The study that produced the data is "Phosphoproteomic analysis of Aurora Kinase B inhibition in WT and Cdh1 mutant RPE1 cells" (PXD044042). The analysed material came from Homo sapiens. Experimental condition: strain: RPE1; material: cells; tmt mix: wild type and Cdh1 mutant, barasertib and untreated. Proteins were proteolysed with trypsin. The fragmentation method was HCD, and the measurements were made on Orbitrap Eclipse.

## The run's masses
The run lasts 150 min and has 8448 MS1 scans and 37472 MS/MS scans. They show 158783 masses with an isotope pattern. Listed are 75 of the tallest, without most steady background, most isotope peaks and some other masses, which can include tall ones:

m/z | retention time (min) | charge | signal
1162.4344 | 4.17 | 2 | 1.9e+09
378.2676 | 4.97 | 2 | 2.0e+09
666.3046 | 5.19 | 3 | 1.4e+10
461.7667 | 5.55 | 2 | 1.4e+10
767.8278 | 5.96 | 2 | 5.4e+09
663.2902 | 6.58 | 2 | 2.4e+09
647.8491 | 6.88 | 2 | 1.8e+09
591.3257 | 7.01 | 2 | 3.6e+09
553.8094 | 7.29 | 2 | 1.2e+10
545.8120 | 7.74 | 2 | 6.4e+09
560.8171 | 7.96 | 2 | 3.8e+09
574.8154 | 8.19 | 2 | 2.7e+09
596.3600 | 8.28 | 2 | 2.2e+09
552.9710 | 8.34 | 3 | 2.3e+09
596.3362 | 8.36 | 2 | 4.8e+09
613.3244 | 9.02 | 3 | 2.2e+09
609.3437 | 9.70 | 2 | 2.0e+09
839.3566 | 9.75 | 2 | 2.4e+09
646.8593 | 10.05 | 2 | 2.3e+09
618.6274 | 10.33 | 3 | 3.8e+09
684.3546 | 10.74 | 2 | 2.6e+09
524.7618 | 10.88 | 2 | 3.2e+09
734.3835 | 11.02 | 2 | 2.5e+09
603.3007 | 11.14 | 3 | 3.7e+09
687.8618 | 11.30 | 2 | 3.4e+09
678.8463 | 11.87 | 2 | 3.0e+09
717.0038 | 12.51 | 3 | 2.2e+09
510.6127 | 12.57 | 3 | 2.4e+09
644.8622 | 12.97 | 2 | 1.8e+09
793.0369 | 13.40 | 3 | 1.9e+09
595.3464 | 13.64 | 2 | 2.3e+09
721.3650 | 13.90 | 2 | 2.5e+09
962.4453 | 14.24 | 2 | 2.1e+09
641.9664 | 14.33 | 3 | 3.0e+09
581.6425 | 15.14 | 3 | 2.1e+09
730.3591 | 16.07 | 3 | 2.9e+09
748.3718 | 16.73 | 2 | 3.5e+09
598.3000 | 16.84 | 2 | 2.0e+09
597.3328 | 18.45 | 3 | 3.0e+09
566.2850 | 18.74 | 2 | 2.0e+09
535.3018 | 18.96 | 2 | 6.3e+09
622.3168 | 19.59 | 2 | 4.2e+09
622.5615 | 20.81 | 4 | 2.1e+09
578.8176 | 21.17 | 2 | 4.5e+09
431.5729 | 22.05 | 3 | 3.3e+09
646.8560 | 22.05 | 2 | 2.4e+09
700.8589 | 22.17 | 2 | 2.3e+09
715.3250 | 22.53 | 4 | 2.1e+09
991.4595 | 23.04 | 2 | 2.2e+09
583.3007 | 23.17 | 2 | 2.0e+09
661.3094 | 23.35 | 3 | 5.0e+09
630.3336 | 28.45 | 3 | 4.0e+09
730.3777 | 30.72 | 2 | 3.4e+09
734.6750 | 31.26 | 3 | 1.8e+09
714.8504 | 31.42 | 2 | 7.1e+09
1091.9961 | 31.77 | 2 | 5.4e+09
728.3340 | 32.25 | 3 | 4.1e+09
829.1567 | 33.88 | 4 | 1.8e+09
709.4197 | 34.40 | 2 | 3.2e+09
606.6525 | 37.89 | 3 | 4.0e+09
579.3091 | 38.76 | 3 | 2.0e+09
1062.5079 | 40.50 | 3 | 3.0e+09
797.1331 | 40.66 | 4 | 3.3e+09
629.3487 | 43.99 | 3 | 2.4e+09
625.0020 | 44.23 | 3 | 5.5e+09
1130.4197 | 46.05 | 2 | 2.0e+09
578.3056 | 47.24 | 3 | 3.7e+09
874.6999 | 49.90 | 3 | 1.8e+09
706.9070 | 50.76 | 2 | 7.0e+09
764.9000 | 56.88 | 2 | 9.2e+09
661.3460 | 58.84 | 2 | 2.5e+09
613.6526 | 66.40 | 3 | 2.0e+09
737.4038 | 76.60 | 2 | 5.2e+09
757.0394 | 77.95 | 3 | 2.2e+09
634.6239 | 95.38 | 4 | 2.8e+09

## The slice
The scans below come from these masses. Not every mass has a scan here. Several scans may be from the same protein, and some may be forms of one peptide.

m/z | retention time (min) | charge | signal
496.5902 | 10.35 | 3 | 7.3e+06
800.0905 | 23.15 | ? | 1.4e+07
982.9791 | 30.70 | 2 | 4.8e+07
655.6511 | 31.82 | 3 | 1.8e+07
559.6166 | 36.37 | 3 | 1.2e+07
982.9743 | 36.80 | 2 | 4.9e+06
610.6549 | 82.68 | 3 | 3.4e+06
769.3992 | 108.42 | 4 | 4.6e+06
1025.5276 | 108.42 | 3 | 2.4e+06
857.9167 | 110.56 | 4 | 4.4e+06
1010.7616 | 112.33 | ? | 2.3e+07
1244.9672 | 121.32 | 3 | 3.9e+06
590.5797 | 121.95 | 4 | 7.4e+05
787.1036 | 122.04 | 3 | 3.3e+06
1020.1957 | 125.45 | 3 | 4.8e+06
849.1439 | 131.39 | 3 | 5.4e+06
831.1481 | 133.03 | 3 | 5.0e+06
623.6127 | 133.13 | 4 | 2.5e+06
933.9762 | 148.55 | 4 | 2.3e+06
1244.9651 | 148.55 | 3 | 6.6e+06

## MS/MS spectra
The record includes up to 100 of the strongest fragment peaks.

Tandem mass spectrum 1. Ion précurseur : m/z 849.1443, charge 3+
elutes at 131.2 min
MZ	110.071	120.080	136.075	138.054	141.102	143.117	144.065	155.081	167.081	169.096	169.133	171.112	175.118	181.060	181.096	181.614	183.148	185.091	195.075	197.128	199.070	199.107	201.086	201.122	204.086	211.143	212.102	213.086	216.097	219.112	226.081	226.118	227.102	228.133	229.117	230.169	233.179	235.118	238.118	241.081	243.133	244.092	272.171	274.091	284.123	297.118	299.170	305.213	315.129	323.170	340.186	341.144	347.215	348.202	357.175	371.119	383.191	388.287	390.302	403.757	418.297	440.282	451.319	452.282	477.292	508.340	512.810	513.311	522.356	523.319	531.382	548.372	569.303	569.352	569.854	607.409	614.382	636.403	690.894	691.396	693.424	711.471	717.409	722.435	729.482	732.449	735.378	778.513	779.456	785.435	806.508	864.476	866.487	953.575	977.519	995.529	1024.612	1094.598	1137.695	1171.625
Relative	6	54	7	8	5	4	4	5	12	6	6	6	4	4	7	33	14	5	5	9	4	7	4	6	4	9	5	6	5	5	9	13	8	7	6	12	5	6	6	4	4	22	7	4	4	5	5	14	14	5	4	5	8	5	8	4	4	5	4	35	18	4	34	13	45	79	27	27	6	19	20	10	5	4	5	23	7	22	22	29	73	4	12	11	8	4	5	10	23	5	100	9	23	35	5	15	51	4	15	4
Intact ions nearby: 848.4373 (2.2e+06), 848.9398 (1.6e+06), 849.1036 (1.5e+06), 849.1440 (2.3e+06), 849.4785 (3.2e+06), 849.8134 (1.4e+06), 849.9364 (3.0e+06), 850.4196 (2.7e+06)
Proposed sequence: [+304.2071]-FALGIFAINEAVESGDVGK[+304.2071]
Conf.: near certain
Identified fragments:
806.508,b5
508.340,y2
693.424,b4
120.080,immonium F
1024.612,b7
953.575,b6
451.319,y1
779.456,y5
607.409,y3
866.487,y6
636.403,b3
244.092,NE internal
523.319,b2
1137.695,b8
995.529,y7
315.129,NEA internal
305.213,tag ion
452.282,b1
722.435,y4
778.513,a5
226.081,NE-H2O internal
357.175,INE internal
228.133,IN internal
229.117,VE internal
171.112,LG internal
201.122,VE-CO internal
219.112,FA internal
977.519,y7-H2O
299.170,AIN internal
216.097,NE-CO internal
297.118,NEA-H2O internal
143.117,LG-CO internal
1094.598,y8
201.086,EA internal

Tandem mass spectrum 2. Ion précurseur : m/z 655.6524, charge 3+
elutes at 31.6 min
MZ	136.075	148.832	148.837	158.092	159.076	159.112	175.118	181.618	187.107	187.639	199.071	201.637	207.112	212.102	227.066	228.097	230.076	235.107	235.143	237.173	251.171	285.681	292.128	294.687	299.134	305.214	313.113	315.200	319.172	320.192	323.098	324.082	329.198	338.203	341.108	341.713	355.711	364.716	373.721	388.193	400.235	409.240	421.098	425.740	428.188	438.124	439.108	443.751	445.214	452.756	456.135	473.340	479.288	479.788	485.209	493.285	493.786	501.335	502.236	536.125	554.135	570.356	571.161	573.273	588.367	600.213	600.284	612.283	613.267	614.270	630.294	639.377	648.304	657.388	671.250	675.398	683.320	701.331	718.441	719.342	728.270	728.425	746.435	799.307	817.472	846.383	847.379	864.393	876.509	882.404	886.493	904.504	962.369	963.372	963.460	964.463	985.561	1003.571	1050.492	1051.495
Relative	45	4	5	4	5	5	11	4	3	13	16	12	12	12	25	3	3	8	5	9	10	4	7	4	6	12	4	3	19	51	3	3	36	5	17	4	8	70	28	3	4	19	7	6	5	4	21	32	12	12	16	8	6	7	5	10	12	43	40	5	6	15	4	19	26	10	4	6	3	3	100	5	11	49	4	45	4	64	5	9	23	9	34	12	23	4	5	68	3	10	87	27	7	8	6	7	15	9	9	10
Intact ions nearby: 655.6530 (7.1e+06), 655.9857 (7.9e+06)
Proposed sequence: [+304.2071]-PVSSAASVYAGAGGS[+79.9663]GSR
Conf.: very likely
Identified fragments:
630.294,y8-H3PO4
886.493,b7-H2O
864.393,y10-H3PO4
701.331,y9-H3PO4
657.388,b4-H2O
136.075,immonium Y
675.398,b4
501.335,b2
502.236,y6-H3PO4
746.435,b5
904.504,b7
588.367,b3
817.472,b6
728.270,y8
319.172,y3
573.273,y7-H3PO4
985.561,b8-H2O
570.356,b3-H2O
305.214,tag ion
207.112,YA-CO internal
445.214,y5-H3PO4
799.307,y9
175.118,y1
1051.495,y12-H3PO4 13C
600.213,y6
1050.492,y12-H3PO4
728.425,b5-H2O
1003.571,b8
963.372,y10 13C
235.107,YA internal
473.340,a2
964.463,y11-H3PO4 13C
962.369,y10
292.128,YAG internal
963.460,y11-H3PO4
159.076,SA internal
159.112,VS-CO internal
718.441,a5
158.092,y1-NH3
671.250,y7
187.107,VS internal
388.193,y4-H3PO4
876.509,a7

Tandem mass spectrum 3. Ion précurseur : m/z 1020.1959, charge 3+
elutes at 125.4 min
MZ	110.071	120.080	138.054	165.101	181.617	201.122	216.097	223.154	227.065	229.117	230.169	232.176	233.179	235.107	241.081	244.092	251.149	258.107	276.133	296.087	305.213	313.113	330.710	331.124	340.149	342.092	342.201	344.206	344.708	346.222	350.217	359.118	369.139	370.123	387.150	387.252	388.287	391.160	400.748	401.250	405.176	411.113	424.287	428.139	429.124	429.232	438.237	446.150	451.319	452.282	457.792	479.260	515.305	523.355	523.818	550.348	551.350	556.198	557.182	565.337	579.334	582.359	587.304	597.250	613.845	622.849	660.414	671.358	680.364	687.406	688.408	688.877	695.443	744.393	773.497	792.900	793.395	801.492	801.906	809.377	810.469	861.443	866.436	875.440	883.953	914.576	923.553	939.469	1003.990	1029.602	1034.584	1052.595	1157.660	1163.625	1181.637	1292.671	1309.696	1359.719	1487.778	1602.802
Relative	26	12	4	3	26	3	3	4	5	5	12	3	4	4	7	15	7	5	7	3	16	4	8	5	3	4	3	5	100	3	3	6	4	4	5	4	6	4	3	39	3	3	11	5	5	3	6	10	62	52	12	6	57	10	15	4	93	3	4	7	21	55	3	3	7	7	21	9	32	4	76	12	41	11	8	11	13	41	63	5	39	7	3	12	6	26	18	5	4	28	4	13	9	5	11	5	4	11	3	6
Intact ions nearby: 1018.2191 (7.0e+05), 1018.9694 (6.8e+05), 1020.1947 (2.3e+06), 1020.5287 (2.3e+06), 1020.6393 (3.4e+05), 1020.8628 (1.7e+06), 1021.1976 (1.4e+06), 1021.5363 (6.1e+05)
Proposed sequence: [+304.2071]-FVHLLDQSDQDFQEELDLMK[+304.2071]
Conf.: near certain
Identified fragments:
344.708,b3²⁺
551.350,b2
688.408,b3
801.906,b11²⁺
451.319,y1
515.305,b6²⁺
582.359,y2
452.282,b1
695.443,y3
801.492,b4
401.250,b4²⁺
810.469,y4
680.364,b9²⁺
1029.602,b6
110.071,immonium H
914.576,b5
579.334,b7²⁺
660.414,a3
923.553,y5
305.213,tag ion
244.092,DQ internal
1052.595,y6
793.395,b11-NH3²⁺
457.792,b5²⁺
120.080,immonium F
875.440,b12²⁺
744.393,b10²⁺
792.900,b11-H2O²⁺
1359.719,b9
1181.637,y7
424.287,a1
523.355,a2
446.150,DQSD internal
671.358,b9-H2O²⁺
1157.660,b7
773.497,a4
276.133,FQ internal
565.337,y2-NH3
251.149,HL internal
622.849,b8²⁺
613.845,b8-H2O²⁺
359.118,DQD internal
1602.802,b11
479.260,HLLD internal
258.107,QE internal
229.117,LD internal
331.124,DQS internal
939.469,b13²⁺
1292.671,y8-NH3
387.150,QEE internal
1163.625,y7-H2O
223.154,HL-CO internal
1003.990,b14²⁺
1034.584,y6-H2O
369.139,QEE-H2O internal
1309.696,y8
391.160,QDF internal
313.113,DQS-H2O internal
405.176,FQE internal
1487.778,b10
216.097,QS internal
350.217,VHL internal
201.122,LD-CO internal
342.201,LLD internal
866.436,b12-H2O²⁺

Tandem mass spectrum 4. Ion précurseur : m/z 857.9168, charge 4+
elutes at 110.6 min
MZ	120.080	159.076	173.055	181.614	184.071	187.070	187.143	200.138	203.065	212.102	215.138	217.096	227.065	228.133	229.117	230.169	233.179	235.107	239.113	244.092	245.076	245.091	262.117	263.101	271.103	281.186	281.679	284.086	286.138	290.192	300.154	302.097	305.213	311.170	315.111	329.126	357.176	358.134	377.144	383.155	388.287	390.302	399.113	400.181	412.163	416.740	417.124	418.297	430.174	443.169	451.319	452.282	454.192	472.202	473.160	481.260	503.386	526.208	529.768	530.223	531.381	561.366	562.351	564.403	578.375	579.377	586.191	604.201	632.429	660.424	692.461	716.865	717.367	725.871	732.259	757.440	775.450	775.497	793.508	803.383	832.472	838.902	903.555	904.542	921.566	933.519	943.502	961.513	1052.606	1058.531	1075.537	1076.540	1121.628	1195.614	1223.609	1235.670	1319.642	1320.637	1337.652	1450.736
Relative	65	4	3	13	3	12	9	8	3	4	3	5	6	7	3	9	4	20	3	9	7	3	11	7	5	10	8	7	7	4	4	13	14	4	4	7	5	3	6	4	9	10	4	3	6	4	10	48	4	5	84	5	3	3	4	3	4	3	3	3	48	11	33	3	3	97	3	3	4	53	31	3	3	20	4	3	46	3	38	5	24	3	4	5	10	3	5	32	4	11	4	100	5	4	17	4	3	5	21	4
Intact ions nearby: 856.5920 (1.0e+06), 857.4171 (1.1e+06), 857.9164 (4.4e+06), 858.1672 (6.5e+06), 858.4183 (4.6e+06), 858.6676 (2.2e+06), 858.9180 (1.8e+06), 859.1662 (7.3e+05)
Proposed sequence: [+304.2071]-LLEDGEDFNLGDALDSSNS[+79.9663]MQTIQK[+304.2071]
Conf.: very likely
Alternatives: [+304.2071]-LLEDGEDFNLGDALDSS[+79.9663]NSMQTIQK[+304.2071] - long shot; [+304.2071]-LLEDGEDFNLGDALDS[+79.9663]SNSMQTIQK[+304.2071] - long shot
The site of the modification is ambiguous.
Identified fragments, taking the likeliest candidate:
1076.540,b7
579.377,y2
451.319,y1
120.080,immonium F
660.424,b3
531.381,b2
418.297,b1
775.450,b4
793.508,y4
562.351,y2-NH3
961.513,b6
692.461,y3
832.472,b5
1337.652,b9
235.107,DF-CO internal
1223.609,b8
305.213,tag ion
302.097,EDG internal
187.070,GE internal
1058.531,b7-H2O
262.117,FN internal
561.366,y2-H2O
417.124,DGED internal
921.566,y5
390.302,a1
187.143,TI-CO internal
244.092,GDA internal
200.138,NL-CO internal
281.679,y2-NH3²⁺
284.086,EDG-H2O internal
228.133,NL internal
286.138,LGD internal
263.101,DF internal
245.076,ED internal
377.144,DFN internal
227.065,ED-H2O internal
904.542,y5-NH3
1121.628,y7-H3PO4
452.282,y5-H2O²⁺
1320.637,b9-NH3
357.176,LGDA internal
943.502,b6-H2O
290.192,y2²⁺
1195.614,a8
1052.606,y6
159.076,GE-CO internal
903.555,y5-H2O
503.386,a2
1450.736,b10
300.154,DAL internal
632.429,a3
1235.670,y8-H3PO4
229.117,LD internal
757.440,b4-H2O
933.519,a6
400.181,NLGD internal
215.138,TI internal
173.055,DG internal
775.497,y4-H2O
1319.642,b9-H2O
203.065,DS internal

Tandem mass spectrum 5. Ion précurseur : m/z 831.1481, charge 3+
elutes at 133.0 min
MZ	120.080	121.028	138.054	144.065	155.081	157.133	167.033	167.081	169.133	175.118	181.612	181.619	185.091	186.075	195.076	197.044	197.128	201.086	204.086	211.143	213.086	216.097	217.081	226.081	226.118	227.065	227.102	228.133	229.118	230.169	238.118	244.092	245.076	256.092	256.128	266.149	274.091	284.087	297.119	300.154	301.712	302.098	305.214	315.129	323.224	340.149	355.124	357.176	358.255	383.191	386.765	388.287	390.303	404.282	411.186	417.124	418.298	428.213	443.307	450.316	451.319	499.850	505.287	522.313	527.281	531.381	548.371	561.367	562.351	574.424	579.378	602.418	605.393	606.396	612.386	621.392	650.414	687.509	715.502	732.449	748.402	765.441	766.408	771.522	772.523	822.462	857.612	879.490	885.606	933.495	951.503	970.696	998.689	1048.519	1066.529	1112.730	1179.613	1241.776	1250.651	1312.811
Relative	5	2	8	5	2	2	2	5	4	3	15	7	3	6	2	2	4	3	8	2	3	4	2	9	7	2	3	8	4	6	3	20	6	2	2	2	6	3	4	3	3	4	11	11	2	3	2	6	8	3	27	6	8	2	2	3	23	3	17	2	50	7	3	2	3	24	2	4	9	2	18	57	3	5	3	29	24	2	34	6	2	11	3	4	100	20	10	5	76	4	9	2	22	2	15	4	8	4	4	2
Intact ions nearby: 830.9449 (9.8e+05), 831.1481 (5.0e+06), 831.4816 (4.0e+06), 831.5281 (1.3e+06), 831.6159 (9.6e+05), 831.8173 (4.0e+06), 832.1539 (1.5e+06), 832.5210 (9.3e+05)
Proposed sequence: [+304.2071]-ILAIGLINEALDEGDAQK[+304.2071]
Conf.: near certain
Identified fragments:
772.523,b5
885.606,b6
602.418,b3
451.319,y1
715.502,b4
531.381,b2
650.414,y3
418.298,b1
998.689,b7
244.092,NE internal
822.462,y5
579.378,y2
1066.529,y7
305.214,tag ion
315.129,NEA internal
765.441,y4
857.612,a6
951.503,y6
562.351,y2-NH3
226.081,NE-H2O internal
390.303,a1
1179.613,y8
228.133,IN internal
357.176,INE internal
245.076,DE internal
216.097,NE-CO internal
297.119,NEA-H2O internal
1241.776,b9
229.118,LD internal
1250.651,y9
1112.730,b8
561.367,y2-H2O
933.495,y6-H2O
302.098,DEG internal
284.087,DEG-H2O internal
201.086,EA internal
417.124,DEGD internal
300.154,ALD internal
428.213,INEA internal
687.509,a4
574.424,a3
1048.519,y7-H2O
970.696,a7
227.065,DE-H2O internal
217.081,DE-CO internal
1312.811,b10

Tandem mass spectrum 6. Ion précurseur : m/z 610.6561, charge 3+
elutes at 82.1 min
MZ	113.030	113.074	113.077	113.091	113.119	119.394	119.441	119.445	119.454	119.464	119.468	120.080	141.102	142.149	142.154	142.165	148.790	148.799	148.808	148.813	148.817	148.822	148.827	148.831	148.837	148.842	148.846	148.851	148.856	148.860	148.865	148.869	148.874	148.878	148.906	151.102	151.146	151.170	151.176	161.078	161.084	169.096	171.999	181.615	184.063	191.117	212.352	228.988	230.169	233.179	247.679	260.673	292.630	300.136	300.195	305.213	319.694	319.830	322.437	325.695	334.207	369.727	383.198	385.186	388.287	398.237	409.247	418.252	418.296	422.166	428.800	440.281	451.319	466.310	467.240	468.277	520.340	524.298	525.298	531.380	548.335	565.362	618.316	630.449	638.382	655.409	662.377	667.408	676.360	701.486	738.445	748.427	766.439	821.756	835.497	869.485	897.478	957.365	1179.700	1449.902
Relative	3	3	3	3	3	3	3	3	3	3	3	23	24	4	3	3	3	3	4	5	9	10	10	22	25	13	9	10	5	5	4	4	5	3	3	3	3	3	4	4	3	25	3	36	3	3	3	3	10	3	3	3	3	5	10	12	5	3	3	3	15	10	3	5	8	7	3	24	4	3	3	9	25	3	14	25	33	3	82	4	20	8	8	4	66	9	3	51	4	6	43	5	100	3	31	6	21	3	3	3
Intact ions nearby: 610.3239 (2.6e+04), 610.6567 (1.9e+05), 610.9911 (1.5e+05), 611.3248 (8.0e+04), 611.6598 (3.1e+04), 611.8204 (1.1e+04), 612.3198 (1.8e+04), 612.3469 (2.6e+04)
Proposed sequence: [+304.2071]-YGIQMPAFS[+79.9663]K[+304.2071]
Conf.: near certain
Identified fragments:
766.439,b4
525.298,b2
638.382,b3
667.408,y3-H3PO4
738.445,y4-H3PO4
520.340,y2-H3PO4
835.497,y5-H3PO4
468.277,b1
169.096,PA internal
451.319,y1
418.252,y5-H3PO4²⁺
141.102,PA-CO internal
120.080,immonium F
897.478,b5
334.207,y3-H3PO4²⁺
467.240,y5²⁺
305.213,tag ion
369.727,y4-H3PO4²⁺
440.281,a1
618.316,y2
869.485,a5
300.136,MPA internal
748.427,b4-H2O
260.673,y2-H3PO4²⁺
383.198,y3²⁺

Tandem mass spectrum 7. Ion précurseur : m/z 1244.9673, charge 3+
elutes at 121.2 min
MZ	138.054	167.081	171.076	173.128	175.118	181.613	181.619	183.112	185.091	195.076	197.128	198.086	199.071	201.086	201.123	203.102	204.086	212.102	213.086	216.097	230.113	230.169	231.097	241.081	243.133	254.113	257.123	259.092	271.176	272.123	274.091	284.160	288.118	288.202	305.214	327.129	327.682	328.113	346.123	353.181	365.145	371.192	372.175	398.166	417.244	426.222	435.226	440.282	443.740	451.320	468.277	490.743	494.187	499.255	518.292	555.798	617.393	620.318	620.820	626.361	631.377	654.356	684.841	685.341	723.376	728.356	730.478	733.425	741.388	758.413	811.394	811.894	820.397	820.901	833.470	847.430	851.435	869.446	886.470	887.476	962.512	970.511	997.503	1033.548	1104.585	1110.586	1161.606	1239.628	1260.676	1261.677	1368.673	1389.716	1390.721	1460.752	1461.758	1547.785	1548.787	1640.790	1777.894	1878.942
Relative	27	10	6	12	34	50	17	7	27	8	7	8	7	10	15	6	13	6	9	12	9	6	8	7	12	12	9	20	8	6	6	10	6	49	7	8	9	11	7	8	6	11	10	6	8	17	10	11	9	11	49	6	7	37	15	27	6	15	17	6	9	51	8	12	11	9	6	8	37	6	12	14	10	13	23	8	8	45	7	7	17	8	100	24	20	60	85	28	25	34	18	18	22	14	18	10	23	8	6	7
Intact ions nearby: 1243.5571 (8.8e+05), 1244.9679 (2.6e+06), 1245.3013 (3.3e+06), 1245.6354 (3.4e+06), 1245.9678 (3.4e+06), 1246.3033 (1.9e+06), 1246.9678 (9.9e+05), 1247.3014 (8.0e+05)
Proposed sequence: [+304.2071]-YWSQQIEESTTVVTTQSAEVGAAETTLTELR
Conf.: near certain
Identified fragments:
997.503,b5
1161.606,y11
1110.586,b6
654.356,b2
288.202,y2
468.277,b1
869.446,b4
741.388,b3
1261.677,y12 13C
175.118,y1
1239.628,b7
185.091,TT-H2O internal
1260.676,y12
1033.548,y9
833.470,y7
1390.721,y13 13C
259.092,EE internal
1104.585,y10
1461.758,y14 13C
1389.716,y13
1368.673,b8
962.512,y8
201.123,TV internal
518.292,y4
1460.752,y14
254.113,AAE-H2O internal
243.133,IE internal
216.097,SQ internal
173.128,TV-CO internal
723.376,b3-H2O
328.113,EES-H2O internal
440.282,a1
371.192,QIE internal
1547.785,y15
201.086,AE internal
372.175,IEE internal
213.086,ET-H2O internal
631.377,y5
257.123,QQ internal
230.113,TQ internal
417.244,y3
198.086,SQ-H2O internal
851.435,b4-H2O
271.176,y2-NH3
231.097,ET internal
353.181,QIE-H2O internal
183.112,TV-H2O internal
305.214,tag ion
241.081,EE-H2O internal
346.123,EES internal
212.102,TQ-H2O internal
203.102,TT internal
288.118,SAE internal
272.123,AAE internal
626.361,a2

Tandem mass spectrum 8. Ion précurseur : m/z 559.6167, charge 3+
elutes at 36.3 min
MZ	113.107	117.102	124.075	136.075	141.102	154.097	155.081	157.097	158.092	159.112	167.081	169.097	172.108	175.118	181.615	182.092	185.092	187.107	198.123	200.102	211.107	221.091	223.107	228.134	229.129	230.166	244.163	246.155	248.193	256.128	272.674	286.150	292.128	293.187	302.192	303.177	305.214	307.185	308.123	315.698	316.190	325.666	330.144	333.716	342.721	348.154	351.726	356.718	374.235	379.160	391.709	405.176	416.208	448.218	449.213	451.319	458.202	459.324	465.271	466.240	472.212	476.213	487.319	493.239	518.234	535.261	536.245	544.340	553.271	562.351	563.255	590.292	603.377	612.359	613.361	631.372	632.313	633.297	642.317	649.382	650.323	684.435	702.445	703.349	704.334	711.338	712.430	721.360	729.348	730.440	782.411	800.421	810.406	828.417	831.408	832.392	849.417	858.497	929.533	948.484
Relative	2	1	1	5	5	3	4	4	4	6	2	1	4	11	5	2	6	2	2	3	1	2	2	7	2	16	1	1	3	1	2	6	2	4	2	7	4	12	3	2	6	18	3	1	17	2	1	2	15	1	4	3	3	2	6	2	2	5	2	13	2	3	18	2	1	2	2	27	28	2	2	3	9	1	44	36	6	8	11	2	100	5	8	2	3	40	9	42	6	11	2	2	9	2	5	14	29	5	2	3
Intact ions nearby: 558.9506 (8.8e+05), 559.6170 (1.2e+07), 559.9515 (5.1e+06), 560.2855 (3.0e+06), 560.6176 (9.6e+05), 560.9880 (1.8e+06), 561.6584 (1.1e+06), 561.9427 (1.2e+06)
Proposed sequence: [+304.2071]-S[+79.9663]LGSVQAPSYGAR
Conf.: near certain
Identified fragments:
650.323,y6
721.360,y7
711.338,b4-H2O
631.372,b4-H3PO4
849.417,y8
553.271,y5
544.340,b3-H3PO4
487.319,b2-H3PO4
325.666,y6²⁺
832.392,y8-NH3
466.240,y4
730.440,b5-H3PO4
175.118,y1
642.317,b3
810.406,b5-H2O
633.297,y6-NH3
303.177,y3
228.134,VQ internal
729.348,b4
449.213,y4-NH3
159.112,SV-CO internal
286.150,y3-NH3
185.092,PS internal
632.313,y6-H2O
858.497,b6-H3PO4
141.102,AP-CO internal
136.075,immonium Y
831.408,y8-H2O
157.097,PS-CO internal
305.214,tag ion
158.092,y1-NH3
172.108,QA-CO internal
330.144,PSY-H2O internal
416.208,y8-H2O²⁺
704.334,y7-NH3
200.102,QA internal
476.213,PSYGA internal
948.484,y9
405.176,PSYG internal
308.123,SYG internal
167.081,PS-H2O internal
703.349,y7-H2O
348.154,PSY internal
929.533,b7-H3PO4
472.212,b1
229.129,y2-NH3
536.245,y5-NH3
535.261,y5-H2O
828.417,b5
187.107,SV internal
800.421,a5
292.128,YGA internal
221.091,YG internal
169.097,AP internal
256.128,APS internal
379.160,SYGA internal
246.155,y2

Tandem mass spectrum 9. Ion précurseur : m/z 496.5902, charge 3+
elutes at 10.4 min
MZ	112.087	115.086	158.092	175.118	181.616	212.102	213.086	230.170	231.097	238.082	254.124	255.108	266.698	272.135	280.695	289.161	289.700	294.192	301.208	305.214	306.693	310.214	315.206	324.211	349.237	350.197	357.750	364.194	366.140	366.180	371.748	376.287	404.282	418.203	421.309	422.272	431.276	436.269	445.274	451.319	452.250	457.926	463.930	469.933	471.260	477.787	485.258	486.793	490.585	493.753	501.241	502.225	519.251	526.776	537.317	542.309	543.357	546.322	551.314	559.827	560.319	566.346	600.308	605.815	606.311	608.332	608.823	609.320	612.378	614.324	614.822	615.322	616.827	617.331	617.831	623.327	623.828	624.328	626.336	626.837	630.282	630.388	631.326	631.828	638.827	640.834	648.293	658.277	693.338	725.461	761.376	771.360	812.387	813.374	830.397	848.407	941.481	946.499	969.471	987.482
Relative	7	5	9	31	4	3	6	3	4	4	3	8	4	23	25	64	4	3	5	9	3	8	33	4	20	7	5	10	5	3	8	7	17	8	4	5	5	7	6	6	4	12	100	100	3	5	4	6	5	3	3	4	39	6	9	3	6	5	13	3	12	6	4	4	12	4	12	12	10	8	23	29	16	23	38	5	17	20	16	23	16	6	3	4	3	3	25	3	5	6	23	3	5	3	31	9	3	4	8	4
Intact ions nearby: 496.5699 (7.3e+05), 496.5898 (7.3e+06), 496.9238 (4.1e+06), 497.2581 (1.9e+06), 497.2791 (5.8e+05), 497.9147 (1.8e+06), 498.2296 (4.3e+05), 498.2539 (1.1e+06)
Proposed sequence: [+304.2071]-VRS[+79.9663]LETENR
Conf.: near certain
Identified fragments:
463.930,precursor-H3PO4³⁺
289.161,y2
519.251,y4
315.206,b3-H3PO4²⁺
830.397,y7-H3PO4
175.118,y1
280.695,b2²⁺
648.293,y5
761.376,y6
272.135,y2-NH3
404.282,b1
630.282,y5-H2O
551.314,b7-H3PO4²⁺
364.194,b3²⁺
305.214,tag ion
158.092,y1-NH3
371.748,b4-H3PO4²⁺
418.203,y3
436.269,b5-H3PO4²⁺
376.287,a1
112.087,immonium R-NH3
526.776,b6-H2O²⁺
543.357,b2-NH3
486.793,b6-H3PO4²⁺
213.086,ET-H2O internal
490.585,precursor-H2O³⁺
485.258,b5²⁺
608.332,b8-H3PO4²⁺
231.097,ET internal
502.225,y4-NH3
501.241,y4-H2O
493.753,y8-H3PO4²⁺

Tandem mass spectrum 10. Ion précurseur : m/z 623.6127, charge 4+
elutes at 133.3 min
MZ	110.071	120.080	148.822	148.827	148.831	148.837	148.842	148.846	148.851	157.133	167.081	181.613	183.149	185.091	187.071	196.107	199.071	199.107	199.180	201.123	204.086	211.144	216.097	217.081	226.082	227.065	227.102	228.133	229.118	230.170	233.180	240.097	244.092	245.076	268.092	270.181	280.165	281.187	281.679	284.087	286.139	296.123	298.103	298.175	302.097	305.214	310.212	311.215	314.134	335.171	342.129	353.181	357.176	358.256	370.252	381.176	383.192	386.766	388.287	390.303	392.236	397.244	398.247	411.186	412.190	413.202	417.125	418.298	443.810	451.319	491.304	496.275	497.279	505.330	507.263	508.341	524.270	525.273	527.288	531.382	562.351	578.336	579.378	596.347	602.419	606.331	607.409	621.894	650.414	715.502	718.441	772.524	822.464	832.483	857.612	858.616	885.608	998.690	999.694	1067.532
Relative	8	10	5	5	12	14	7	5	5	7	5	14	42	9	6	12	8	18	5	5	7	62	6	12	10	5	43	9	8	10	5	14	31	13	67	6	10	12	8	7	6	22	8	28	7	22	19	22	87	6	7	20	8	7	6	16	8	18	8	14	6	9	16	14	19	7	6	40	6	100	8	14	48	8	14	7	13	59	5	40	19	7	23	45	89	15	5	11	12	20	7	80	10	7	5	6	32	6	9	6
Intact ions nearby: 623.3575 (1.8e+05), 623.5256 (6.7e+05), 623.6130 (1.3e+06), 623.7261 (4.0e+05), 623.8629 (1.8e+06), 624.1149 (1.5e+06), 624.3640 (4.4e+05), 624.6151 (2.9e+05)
Same neutral mass as scan 5, at another charge and at about the same time. Recurring here: that scan's b4, b5, b6, b7, y1, y2, y3 and y5.
Proposed sequence: [+304.2071]-ILAIGLINEALDEGDAQK[+304.2071]
Conf.: near certain
Identified fragments:
451.319,y1
602.419,b3
772.524,b5
418.298,b1
531.382,b2
885.608,b6
244.092,GDA internal
579.378,y2
305.214,tag ion
715.502,b4
562.351,y2-NH3
390.303,a1
650.414,y3
822.464,y5
357.176,INE internal
281.679,y2-NH3²⁺
284.087,DEG-H2O internal
302.097,DEG internal
998.690,b7
417.125,DEGD internal
857.612,a6

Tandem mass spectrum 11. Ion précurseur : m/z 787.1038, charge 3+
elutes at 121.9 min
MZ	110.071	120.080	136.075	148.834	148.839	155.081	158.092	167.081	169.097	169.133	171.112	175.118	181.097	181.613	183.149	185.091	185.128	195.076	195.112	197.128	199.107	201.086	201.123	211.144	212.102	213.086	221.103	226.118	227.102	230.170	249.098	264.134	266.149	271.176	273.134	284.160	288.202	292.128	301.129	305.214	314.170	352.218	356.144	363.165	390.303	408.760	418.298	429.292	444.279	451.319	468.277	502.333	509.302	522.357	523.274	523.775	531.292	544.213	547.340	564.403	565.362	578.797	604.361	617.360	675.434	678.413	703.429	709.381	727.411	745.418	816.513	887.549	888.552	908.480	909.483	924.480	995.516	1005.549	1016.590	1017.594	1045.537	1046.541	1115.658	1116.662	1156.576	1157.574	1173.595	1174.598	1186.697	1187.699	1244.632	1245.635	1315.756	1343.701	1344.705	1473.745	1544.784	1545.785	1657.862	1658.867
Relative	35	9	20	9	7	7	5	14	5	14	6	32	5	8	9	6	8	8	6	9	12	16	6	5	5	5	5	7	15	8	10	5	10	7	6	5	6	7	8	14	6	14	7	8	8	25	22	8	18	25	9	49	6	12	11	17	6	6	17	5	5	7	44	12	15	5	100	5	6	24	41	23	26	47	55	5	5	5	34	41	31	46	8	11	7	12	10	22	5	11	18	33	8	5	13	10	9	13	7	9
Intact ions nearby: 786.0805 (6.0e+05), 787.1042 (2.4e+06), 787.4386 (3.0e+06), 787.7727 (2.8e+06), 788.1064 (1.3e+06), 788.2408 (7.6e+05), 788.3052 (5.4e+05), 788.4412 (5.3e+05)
Proposed sequence: [+304.2071]-LEGVLAEVAQHYQDTLIR
Conf.: near certain
Identified fragments:
703.429,b4
502.333,y4
908.480,y7
604.361,b3
1017.594,b7 13C
816.513,b5
110.071,immonium H
1016.590,b7
175.118,y1
1045.537,y8
745.418,y6
887.549,b6
418.298,b1
136.075,immonium Y
1244.632,y10
547.340,b2
201.086,AE internal
675.434,a4
305.214,tag ion
617.360,y5
1116.662,b8 13C
523.274,y8²⁺
1173.595,y9
1115.658,b8
301.129,HY internal
185.128,LA internal
390.303,a1
292.128,YQ internal
271.176,y2-NH3
1156.576,y9-NH3
314.170,LAE internal
273.134,HY-CO internal
171.112,VA internal
544.213,HYQD internal
288.202,y2
727.411,y6-H2O
158.092,y1-NH3
1343.701,y11
264.134,YQ-CO internal
1186.697,b9

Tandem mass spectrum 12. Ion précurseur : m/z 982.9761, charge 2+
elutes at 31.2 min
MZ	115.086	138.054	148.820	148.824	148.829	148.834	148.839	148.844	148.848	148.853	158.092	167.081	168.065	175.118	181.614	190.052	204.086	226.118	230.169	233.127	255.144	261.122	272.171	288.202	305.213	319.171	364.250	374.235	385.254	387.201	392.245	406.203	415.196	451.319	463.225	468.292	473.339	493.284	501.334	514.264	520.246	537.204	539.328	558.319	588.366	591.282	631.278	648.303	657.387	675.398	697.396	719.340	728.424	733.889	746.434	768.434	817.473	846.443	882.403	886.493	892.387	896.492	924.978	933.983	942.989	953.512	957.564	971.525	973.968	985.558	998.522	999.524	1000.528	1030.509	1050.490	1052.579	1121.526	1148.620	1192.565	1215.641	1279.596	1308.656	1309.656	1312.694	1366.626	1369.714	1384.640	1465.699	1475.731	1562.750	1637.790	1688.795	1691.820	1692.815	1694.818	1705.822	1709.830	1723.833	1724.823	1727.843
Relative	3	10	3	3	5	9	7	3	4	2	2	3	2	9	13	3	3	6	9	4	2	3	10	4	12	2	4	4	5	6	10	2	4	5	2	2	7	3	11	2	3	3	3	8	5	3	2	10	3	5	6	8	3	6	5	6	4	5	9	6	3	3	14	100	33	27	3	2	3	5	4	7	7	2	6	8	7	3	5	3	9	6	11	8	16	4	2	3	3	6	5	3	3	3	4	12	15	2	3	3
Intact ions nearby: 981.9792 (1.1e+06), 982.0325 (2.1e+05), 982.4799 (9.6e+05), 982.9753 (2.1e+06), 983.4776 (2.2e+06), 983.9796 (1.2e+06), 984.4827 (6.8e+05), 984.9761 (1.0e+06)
The same neutral mass as scan 2, at another charge and at about the same time. A modification may sit on another residue here, which would move the fragments between the two sites. Recurring here: scan 2's b2, b3, b4, b5, b6, y1 and y3.
Proposed sequence: [+304.2071]-PVSSAAS[+79.9663]VYAGAGGSGSR
Conf.: near certain
Identified fragments:
933.983,precursor-H3PO4²⁺
1366.626,y16-H3PO4
305.213,tag ion
501.334,b2
648.303,y8
882.403,y10
175.118,y1
1279.596,y15-H3PO4
719.340,y9
473.339,a2
1121.526,y13-H3PO4
886.493,b7-H3PO4
1050.490,y12-H3PO4
588.366,b3
1192.565,y14-H3PO4
985.558,b8-H3PO4
746.434,b5
675.398,b4
817.473,b6
1148.620,b9-H3PO4
1465.699,y17-H3PO4
973.968,precursor-H2O²⁺
657.387,b4-H2O
591.282,y7
520.246,y6
728.424,b5-H2O
463.225,y5
406.203,y4
158.092,y1-NH3
631.278,y8-NH3
319.171,y3

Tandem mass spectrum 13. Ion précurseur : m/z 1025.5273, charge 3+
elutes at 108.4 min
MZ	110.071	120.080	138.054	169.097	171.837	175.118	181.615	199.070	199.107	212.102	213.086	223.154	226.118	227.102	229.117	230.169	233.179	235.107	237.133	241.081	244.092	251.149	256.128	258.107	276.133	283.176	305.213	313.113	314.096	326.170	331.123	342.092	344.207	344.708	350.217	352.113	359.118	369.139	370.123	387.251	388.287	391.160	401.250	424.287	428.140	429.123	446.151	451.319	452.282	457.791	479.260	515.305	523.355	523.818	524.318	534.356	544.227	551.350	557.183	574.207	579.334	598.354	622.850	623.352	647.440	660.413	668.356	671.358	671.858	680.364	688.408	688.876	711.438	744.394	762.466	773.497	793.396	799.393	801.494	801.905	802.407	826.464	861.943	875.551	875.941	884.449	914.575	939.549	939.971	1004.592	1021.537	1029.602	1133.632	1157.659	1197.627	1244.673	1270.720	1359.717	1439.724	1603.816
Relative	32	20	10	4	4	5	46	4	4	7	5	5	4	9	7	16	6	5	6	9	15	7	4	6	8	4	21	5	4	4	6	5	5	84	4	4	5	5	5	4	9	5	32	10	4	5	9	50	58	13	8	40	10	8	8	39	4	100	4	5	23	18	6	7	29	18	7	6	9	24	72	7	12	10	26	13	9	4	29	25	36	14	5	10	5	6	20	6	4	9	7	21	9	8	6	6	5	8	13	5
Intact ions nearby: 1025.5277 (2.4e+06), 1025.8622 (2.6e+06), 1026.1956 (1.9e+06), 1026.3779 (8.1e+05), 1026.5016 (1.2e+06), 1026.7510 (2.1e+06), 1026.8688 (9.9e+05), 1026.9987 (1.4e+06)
Compared with scan 3, the neutral mass is about 15.99 Da heavier. The peaks in common include that scan's b7, b7²⁺, b8²⁺, b9, b9²⁺, b10²⁺, b11²⁺ and y1. Moved by the same mass: that scan's y2 to 598.354, y3 to 711.438, y4 to 826.464, y5 to 939.549, y7 to 1197.627.
Proposed sequence: [+304.2071]-FVHLLDQSDQDFQEELDLM[+15.9949]K[+304.2071]
Conf.: near certain
Identified fragments:
551.350,b2
344.708,b3²⁺
688.408,b3
452.282,b1
451.319,y1
515.305,b6²⁺
534.356,y2-CH4SO
802.407,b11²⁺ 13C
401.250,b4²⁺
110.071,immonium H
647.440,y3-CH4SO
801.494,b4
762.466,y4-CH4SO
801.905,b11²⁺
680.364,b9²⁺
579.334,b7²⁺
305.213,tag ion
1029.602,b6
120.080,immonium F
914.575,b5
598.354,y2
660.413,a3
244.092,DQ internal
826.464,y4
457.791,b5²⁺
773.497,a4
711.438,y3
875.551,y5-CH4SO
523.355,a2
744.394,b10²⁺
424.287,a1
793.396,b11-NH3²⁺
1133.632,y7-CH4SO
671.858,b9-H2O²⁺ 13C
446.151,DQSD internal
1004.592,y6-CH4SO
479.260,HLLD internal
1359.717,b9
276.133,FQ internal
1157.659,b7
251.149,HL internal
229.117,LD internal
623.352,b8²⁺ 13C
939.549,y5
258.107,QE internal
237.133,VH internal
622.850,b8²⁺
671.358,b9-H2O²⁺
1197.627,y7
331.123,DQS internal
359.118,DQD internal
313.113,DQS-H2O internal
223.154,HL-CO internal
391.160,QDF internal
350.217,VHL internal

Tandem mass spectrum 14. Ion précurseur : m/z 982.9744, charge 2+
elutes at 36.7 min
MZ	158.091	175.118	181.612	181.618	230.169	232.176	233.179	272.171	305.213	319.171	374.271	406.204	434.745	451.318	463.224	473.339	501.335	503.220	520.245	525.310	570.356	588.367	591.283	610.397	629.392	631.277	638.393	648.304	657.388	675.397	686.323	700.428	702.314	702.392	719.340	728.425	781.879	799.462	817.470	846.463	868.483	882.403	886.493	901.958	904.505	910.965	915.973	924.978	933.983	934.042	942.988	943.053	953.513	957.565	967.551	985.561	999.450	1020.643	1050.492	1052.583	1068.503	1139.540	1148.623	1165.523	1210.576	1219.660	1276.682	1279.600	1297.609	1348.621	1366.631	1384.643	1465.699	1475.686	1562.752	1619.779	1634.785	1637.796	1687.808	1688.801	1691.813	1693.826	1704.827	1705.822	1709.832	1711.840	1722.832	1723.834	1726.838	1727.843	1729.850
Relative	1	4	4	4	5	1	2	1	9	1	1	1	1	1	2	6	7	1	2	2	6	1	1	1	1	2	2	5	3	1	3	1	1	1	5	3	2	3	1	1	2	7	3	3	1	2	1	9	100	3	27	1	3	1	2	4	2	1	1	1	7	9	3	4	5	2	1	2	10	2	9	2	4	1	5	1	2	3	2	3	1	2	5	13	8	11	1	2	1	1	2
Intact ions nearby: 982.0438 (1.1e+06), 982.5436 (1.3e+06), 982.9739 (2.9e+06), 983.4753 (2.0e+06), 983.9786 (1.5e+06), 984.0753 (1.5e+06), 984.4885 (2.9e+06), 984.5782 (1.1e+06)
The same neutral mass as scan 2, at another charge, but 5 min later. A modification may sit on another residue here, which would move the fragments between the two sites. Shared peaks include scan 2's b2, y1 and y3.
Proposed sequence: [+304.2071]-PVS[+79.9663]SAASVYAGAGGSGSR
Conf.: likely
Alternatives: [+304.2071]-PVSS[+79.9663]AASVYAGAGGSGSR - long shot
The site of the modification is ambiguous.
Identified fragments, taking the likeliest candidate:
933.983,precursor-H3PO4²⁺
1297.609,y15
305.213,tag ion
1366.631,y16-H3PO4
1139.540,y13
501.335,b2
1068.503,y12
882.403,y10
473.339,a2
570.356,b3-H3PO4
719.340,y9
1210.576,y14
648.304,y8
985.561,b8-H3PO4
175.118,y1
1465.699,y17-H3PO4
728.425,b5-H3PO4
799.462,b6-H3PO4
886.493,b7-H3PO4
657.388,b4-H3PO4
1148.623,b9-H3PO4
520.245,y6
631.277,y8-NH3
1279.600,y15-H2O
463.224,y5
1219.660,b10-H3PO4
319.171,y3
503.220,y6-NH3
406.204,y4
591.283,y7
702.314,y9-NH3
158.091,y1-NH3
374.271,a1
1276.682,b11-H3PO4
1050.492,y12-H2O

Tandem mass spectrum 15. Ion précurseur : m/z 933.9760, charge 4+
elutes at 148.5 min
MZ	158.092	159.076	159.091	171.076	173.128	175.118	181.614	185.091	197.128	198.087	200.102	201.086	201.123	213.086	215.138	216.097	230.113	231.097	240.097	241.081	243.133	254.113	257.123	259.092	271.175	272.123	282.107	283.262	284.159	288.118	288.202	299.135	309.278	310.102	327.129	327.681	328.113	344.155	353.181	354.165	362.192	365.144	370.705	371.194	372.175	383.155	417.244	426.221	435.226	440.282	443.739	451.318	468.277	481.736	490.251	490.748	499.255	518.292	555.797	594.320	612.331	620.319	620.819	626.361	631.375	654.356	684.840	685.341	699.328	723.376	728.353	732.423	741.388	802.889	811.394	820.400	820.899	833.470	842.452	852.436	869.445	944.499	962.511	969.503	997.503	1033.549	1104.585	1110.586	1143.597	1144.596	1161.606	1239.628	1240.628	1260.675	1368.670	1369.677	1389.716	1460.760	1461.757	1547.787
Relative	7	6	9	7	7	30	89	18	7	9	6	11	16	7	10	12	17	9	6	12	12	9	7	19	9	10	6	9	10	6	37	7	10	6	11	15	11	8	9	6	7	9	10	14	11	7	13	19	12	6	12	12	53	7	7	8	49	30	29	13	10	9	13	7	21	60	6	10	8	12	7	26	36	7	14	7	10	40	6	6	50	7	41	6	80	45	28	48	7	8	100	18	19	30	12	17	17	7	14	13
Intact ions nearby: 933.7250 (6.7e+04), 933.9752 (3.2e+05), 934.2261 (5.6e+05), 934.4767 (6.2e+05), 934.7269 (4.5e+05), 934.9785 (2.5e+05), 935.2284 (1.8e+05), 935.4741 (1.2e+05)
Same neutral mass as scan 7, in a different charge state, but 27 min later. The peaks in common include scan 7's y8, y9, y10, y11, y12, y13, y14 and y15.
Proposed sequence: [+304.2071]-YWSQQIEESTTVVTTQSAEVGAAETTLTELR
Conf.: near certain
Identified fragments:
1161.606,y11
997.503,b5
654.356,b2
468.277,b1
869.445,b4
1110.586,b6
1033.549,y9
962.511,y8
833.470,y7
288.202,y2
741.388,b3
518.292,y4
175.118,y1
1260.675,y12
1104.585,y10
732.423,y6
631.375,y5
1240.628,b7 13C
259.092,EE internal
1239.628,b7
230.113,TQ internal
1389.716,y13
1369.677,b8 13C
201.123,TV internal
371.194,QIE internal
1547.787,y15
417.244,y3
243.133,IE internal
241.081,EE-H2O internal
216.097,SQ internal
1368.670,b8
723.376,b3-H2O
372.175,IEE internal
201.086,AE internal
215.138,TL internal
272.123,AAE internal
159.091,immonium W
231.097,ET internal
198.087,SQ-H2O internal
254.113,AAE-H2O internal
353.181,QIE-H2O internal
271.175,y2-NH3
344.155,SQQ internal
1144.596,y11-H2O 13C
626.361,a2
257.123,QQ internal
158.092,y1-NH3
197.128,TL-H2O internal
1460.760,y14
213.086,ET-H2O internal
1143.597,y11-H2O
173.128,TV-CO internal
944.499,y8-H2O
440.282,a1
354.165,IEE-H2O internal
159.076,SA internal
200.102,GAA internal
288.118,SAE internal
969.503,a5

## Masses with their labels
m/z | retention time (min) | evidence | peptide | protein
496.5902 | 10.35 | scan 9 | [+304.2071]-VRS[+79.9663]LETENR | KRT18 (or a close relative)
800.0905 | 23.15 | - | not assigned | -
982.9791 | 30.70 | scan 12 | [+304.2071]-PVSSAAS[+79.9663]VYAGAGGSGSR | KRT18 (or a close relative)
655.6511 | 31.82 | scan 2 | [+304.2071]-PVSSAASVYAGAGGS[+79.9663]GSR | KRT18 (or a close relative)
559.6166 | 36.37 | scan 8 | [+304.2071]-S[+79.9663]LGSVQAPSYGAR | KRT18 (or a close relative)
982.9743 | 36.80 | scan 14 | [+304.2071]-PVS[+79.9663]SAASVYAGAGGSGSR (site uncertain) | KRT18 (or a close relative)
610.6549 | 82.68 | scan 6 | [+304.2071]-YGIQMPAFS[+79.9663]K[+304.2071] | IQGAP1
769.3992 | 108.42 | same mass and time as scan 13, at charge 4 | [+304.2071]-FVHLLDQSDQDFQEELDLM[+15.9949]K[+304.2071] | IQGAP1
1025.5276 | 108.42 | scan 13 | [+304.2071]-FVHLLDQSDQDFQEELDLM[+15.9949]K[+304.2071] | IQGAP1
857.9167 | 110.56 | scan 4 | [+304.2071]-LLEDGEDFNLGDALDSSNS[+79.9663]MQTIQK[+304.2071] (site uncertain) | KRT18 (or a close relative)
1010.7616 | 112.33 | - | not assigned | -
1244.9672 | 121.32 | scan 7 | [+304.2071]-YWSQQIEESTTVVTTQSAEVGAAETTLTELR | KRT18 (or a close relative)
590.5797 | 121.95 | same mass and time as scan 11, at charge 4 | [+304.2071]-LEGVLAEVAQHYQDTLIR | IQGAP1
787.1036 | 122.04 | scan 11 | [+304.2071]-LEGVLAEVAQHYQDTLIR | IQGAP1
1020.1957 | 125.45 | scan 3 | [+304.2071]-FVHLLDQSDQDFQEELDLMK[+304.2071] | IQGAP1
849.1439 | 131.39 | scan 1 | [+304.2071]-FALGIFAINEAVESGDVGK[+304.2071] | IQGAP1
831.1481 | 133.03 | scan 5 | [+304.2071]-ILAIGLINEALDEGDAQK[+304.2071] | IQGAP1
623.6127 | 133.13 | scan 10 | [+304.2071]-ILAIGLINEALDEGDAQK[+304.2071] | IQGAP1
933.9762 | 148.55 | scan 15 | [+304.2071]-YWSQQIEESTTVVTTQSAEVGAAETTLTELR | KRT18 (or a close relative)
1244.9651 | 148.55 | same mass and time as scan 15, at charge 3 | [+304.2071]-YWSQQIEESTTVVTTQSAEVGAAETTLTELR | KRT18 (or a close relative)

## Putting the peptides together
- Scans 1, 3, 5, 6, 10, 11 and 13: 5 peptides of Ras GTPase-activating-like protein IQGAP1 (IQGAP1, P46940). These scans cover residues 192-201, 539-556, 568-585, 623-641 and 872-891 of its 1657 residues.
- Scans 2, 4, 7, 8, 9, 12, 14 and 15: 5 peptides of Keratin, type I cytoskeletal 18 (KRT18, P05783). These scans cover residues 15-45, 98-106, 270-300 and 383-407 of its 430 residues.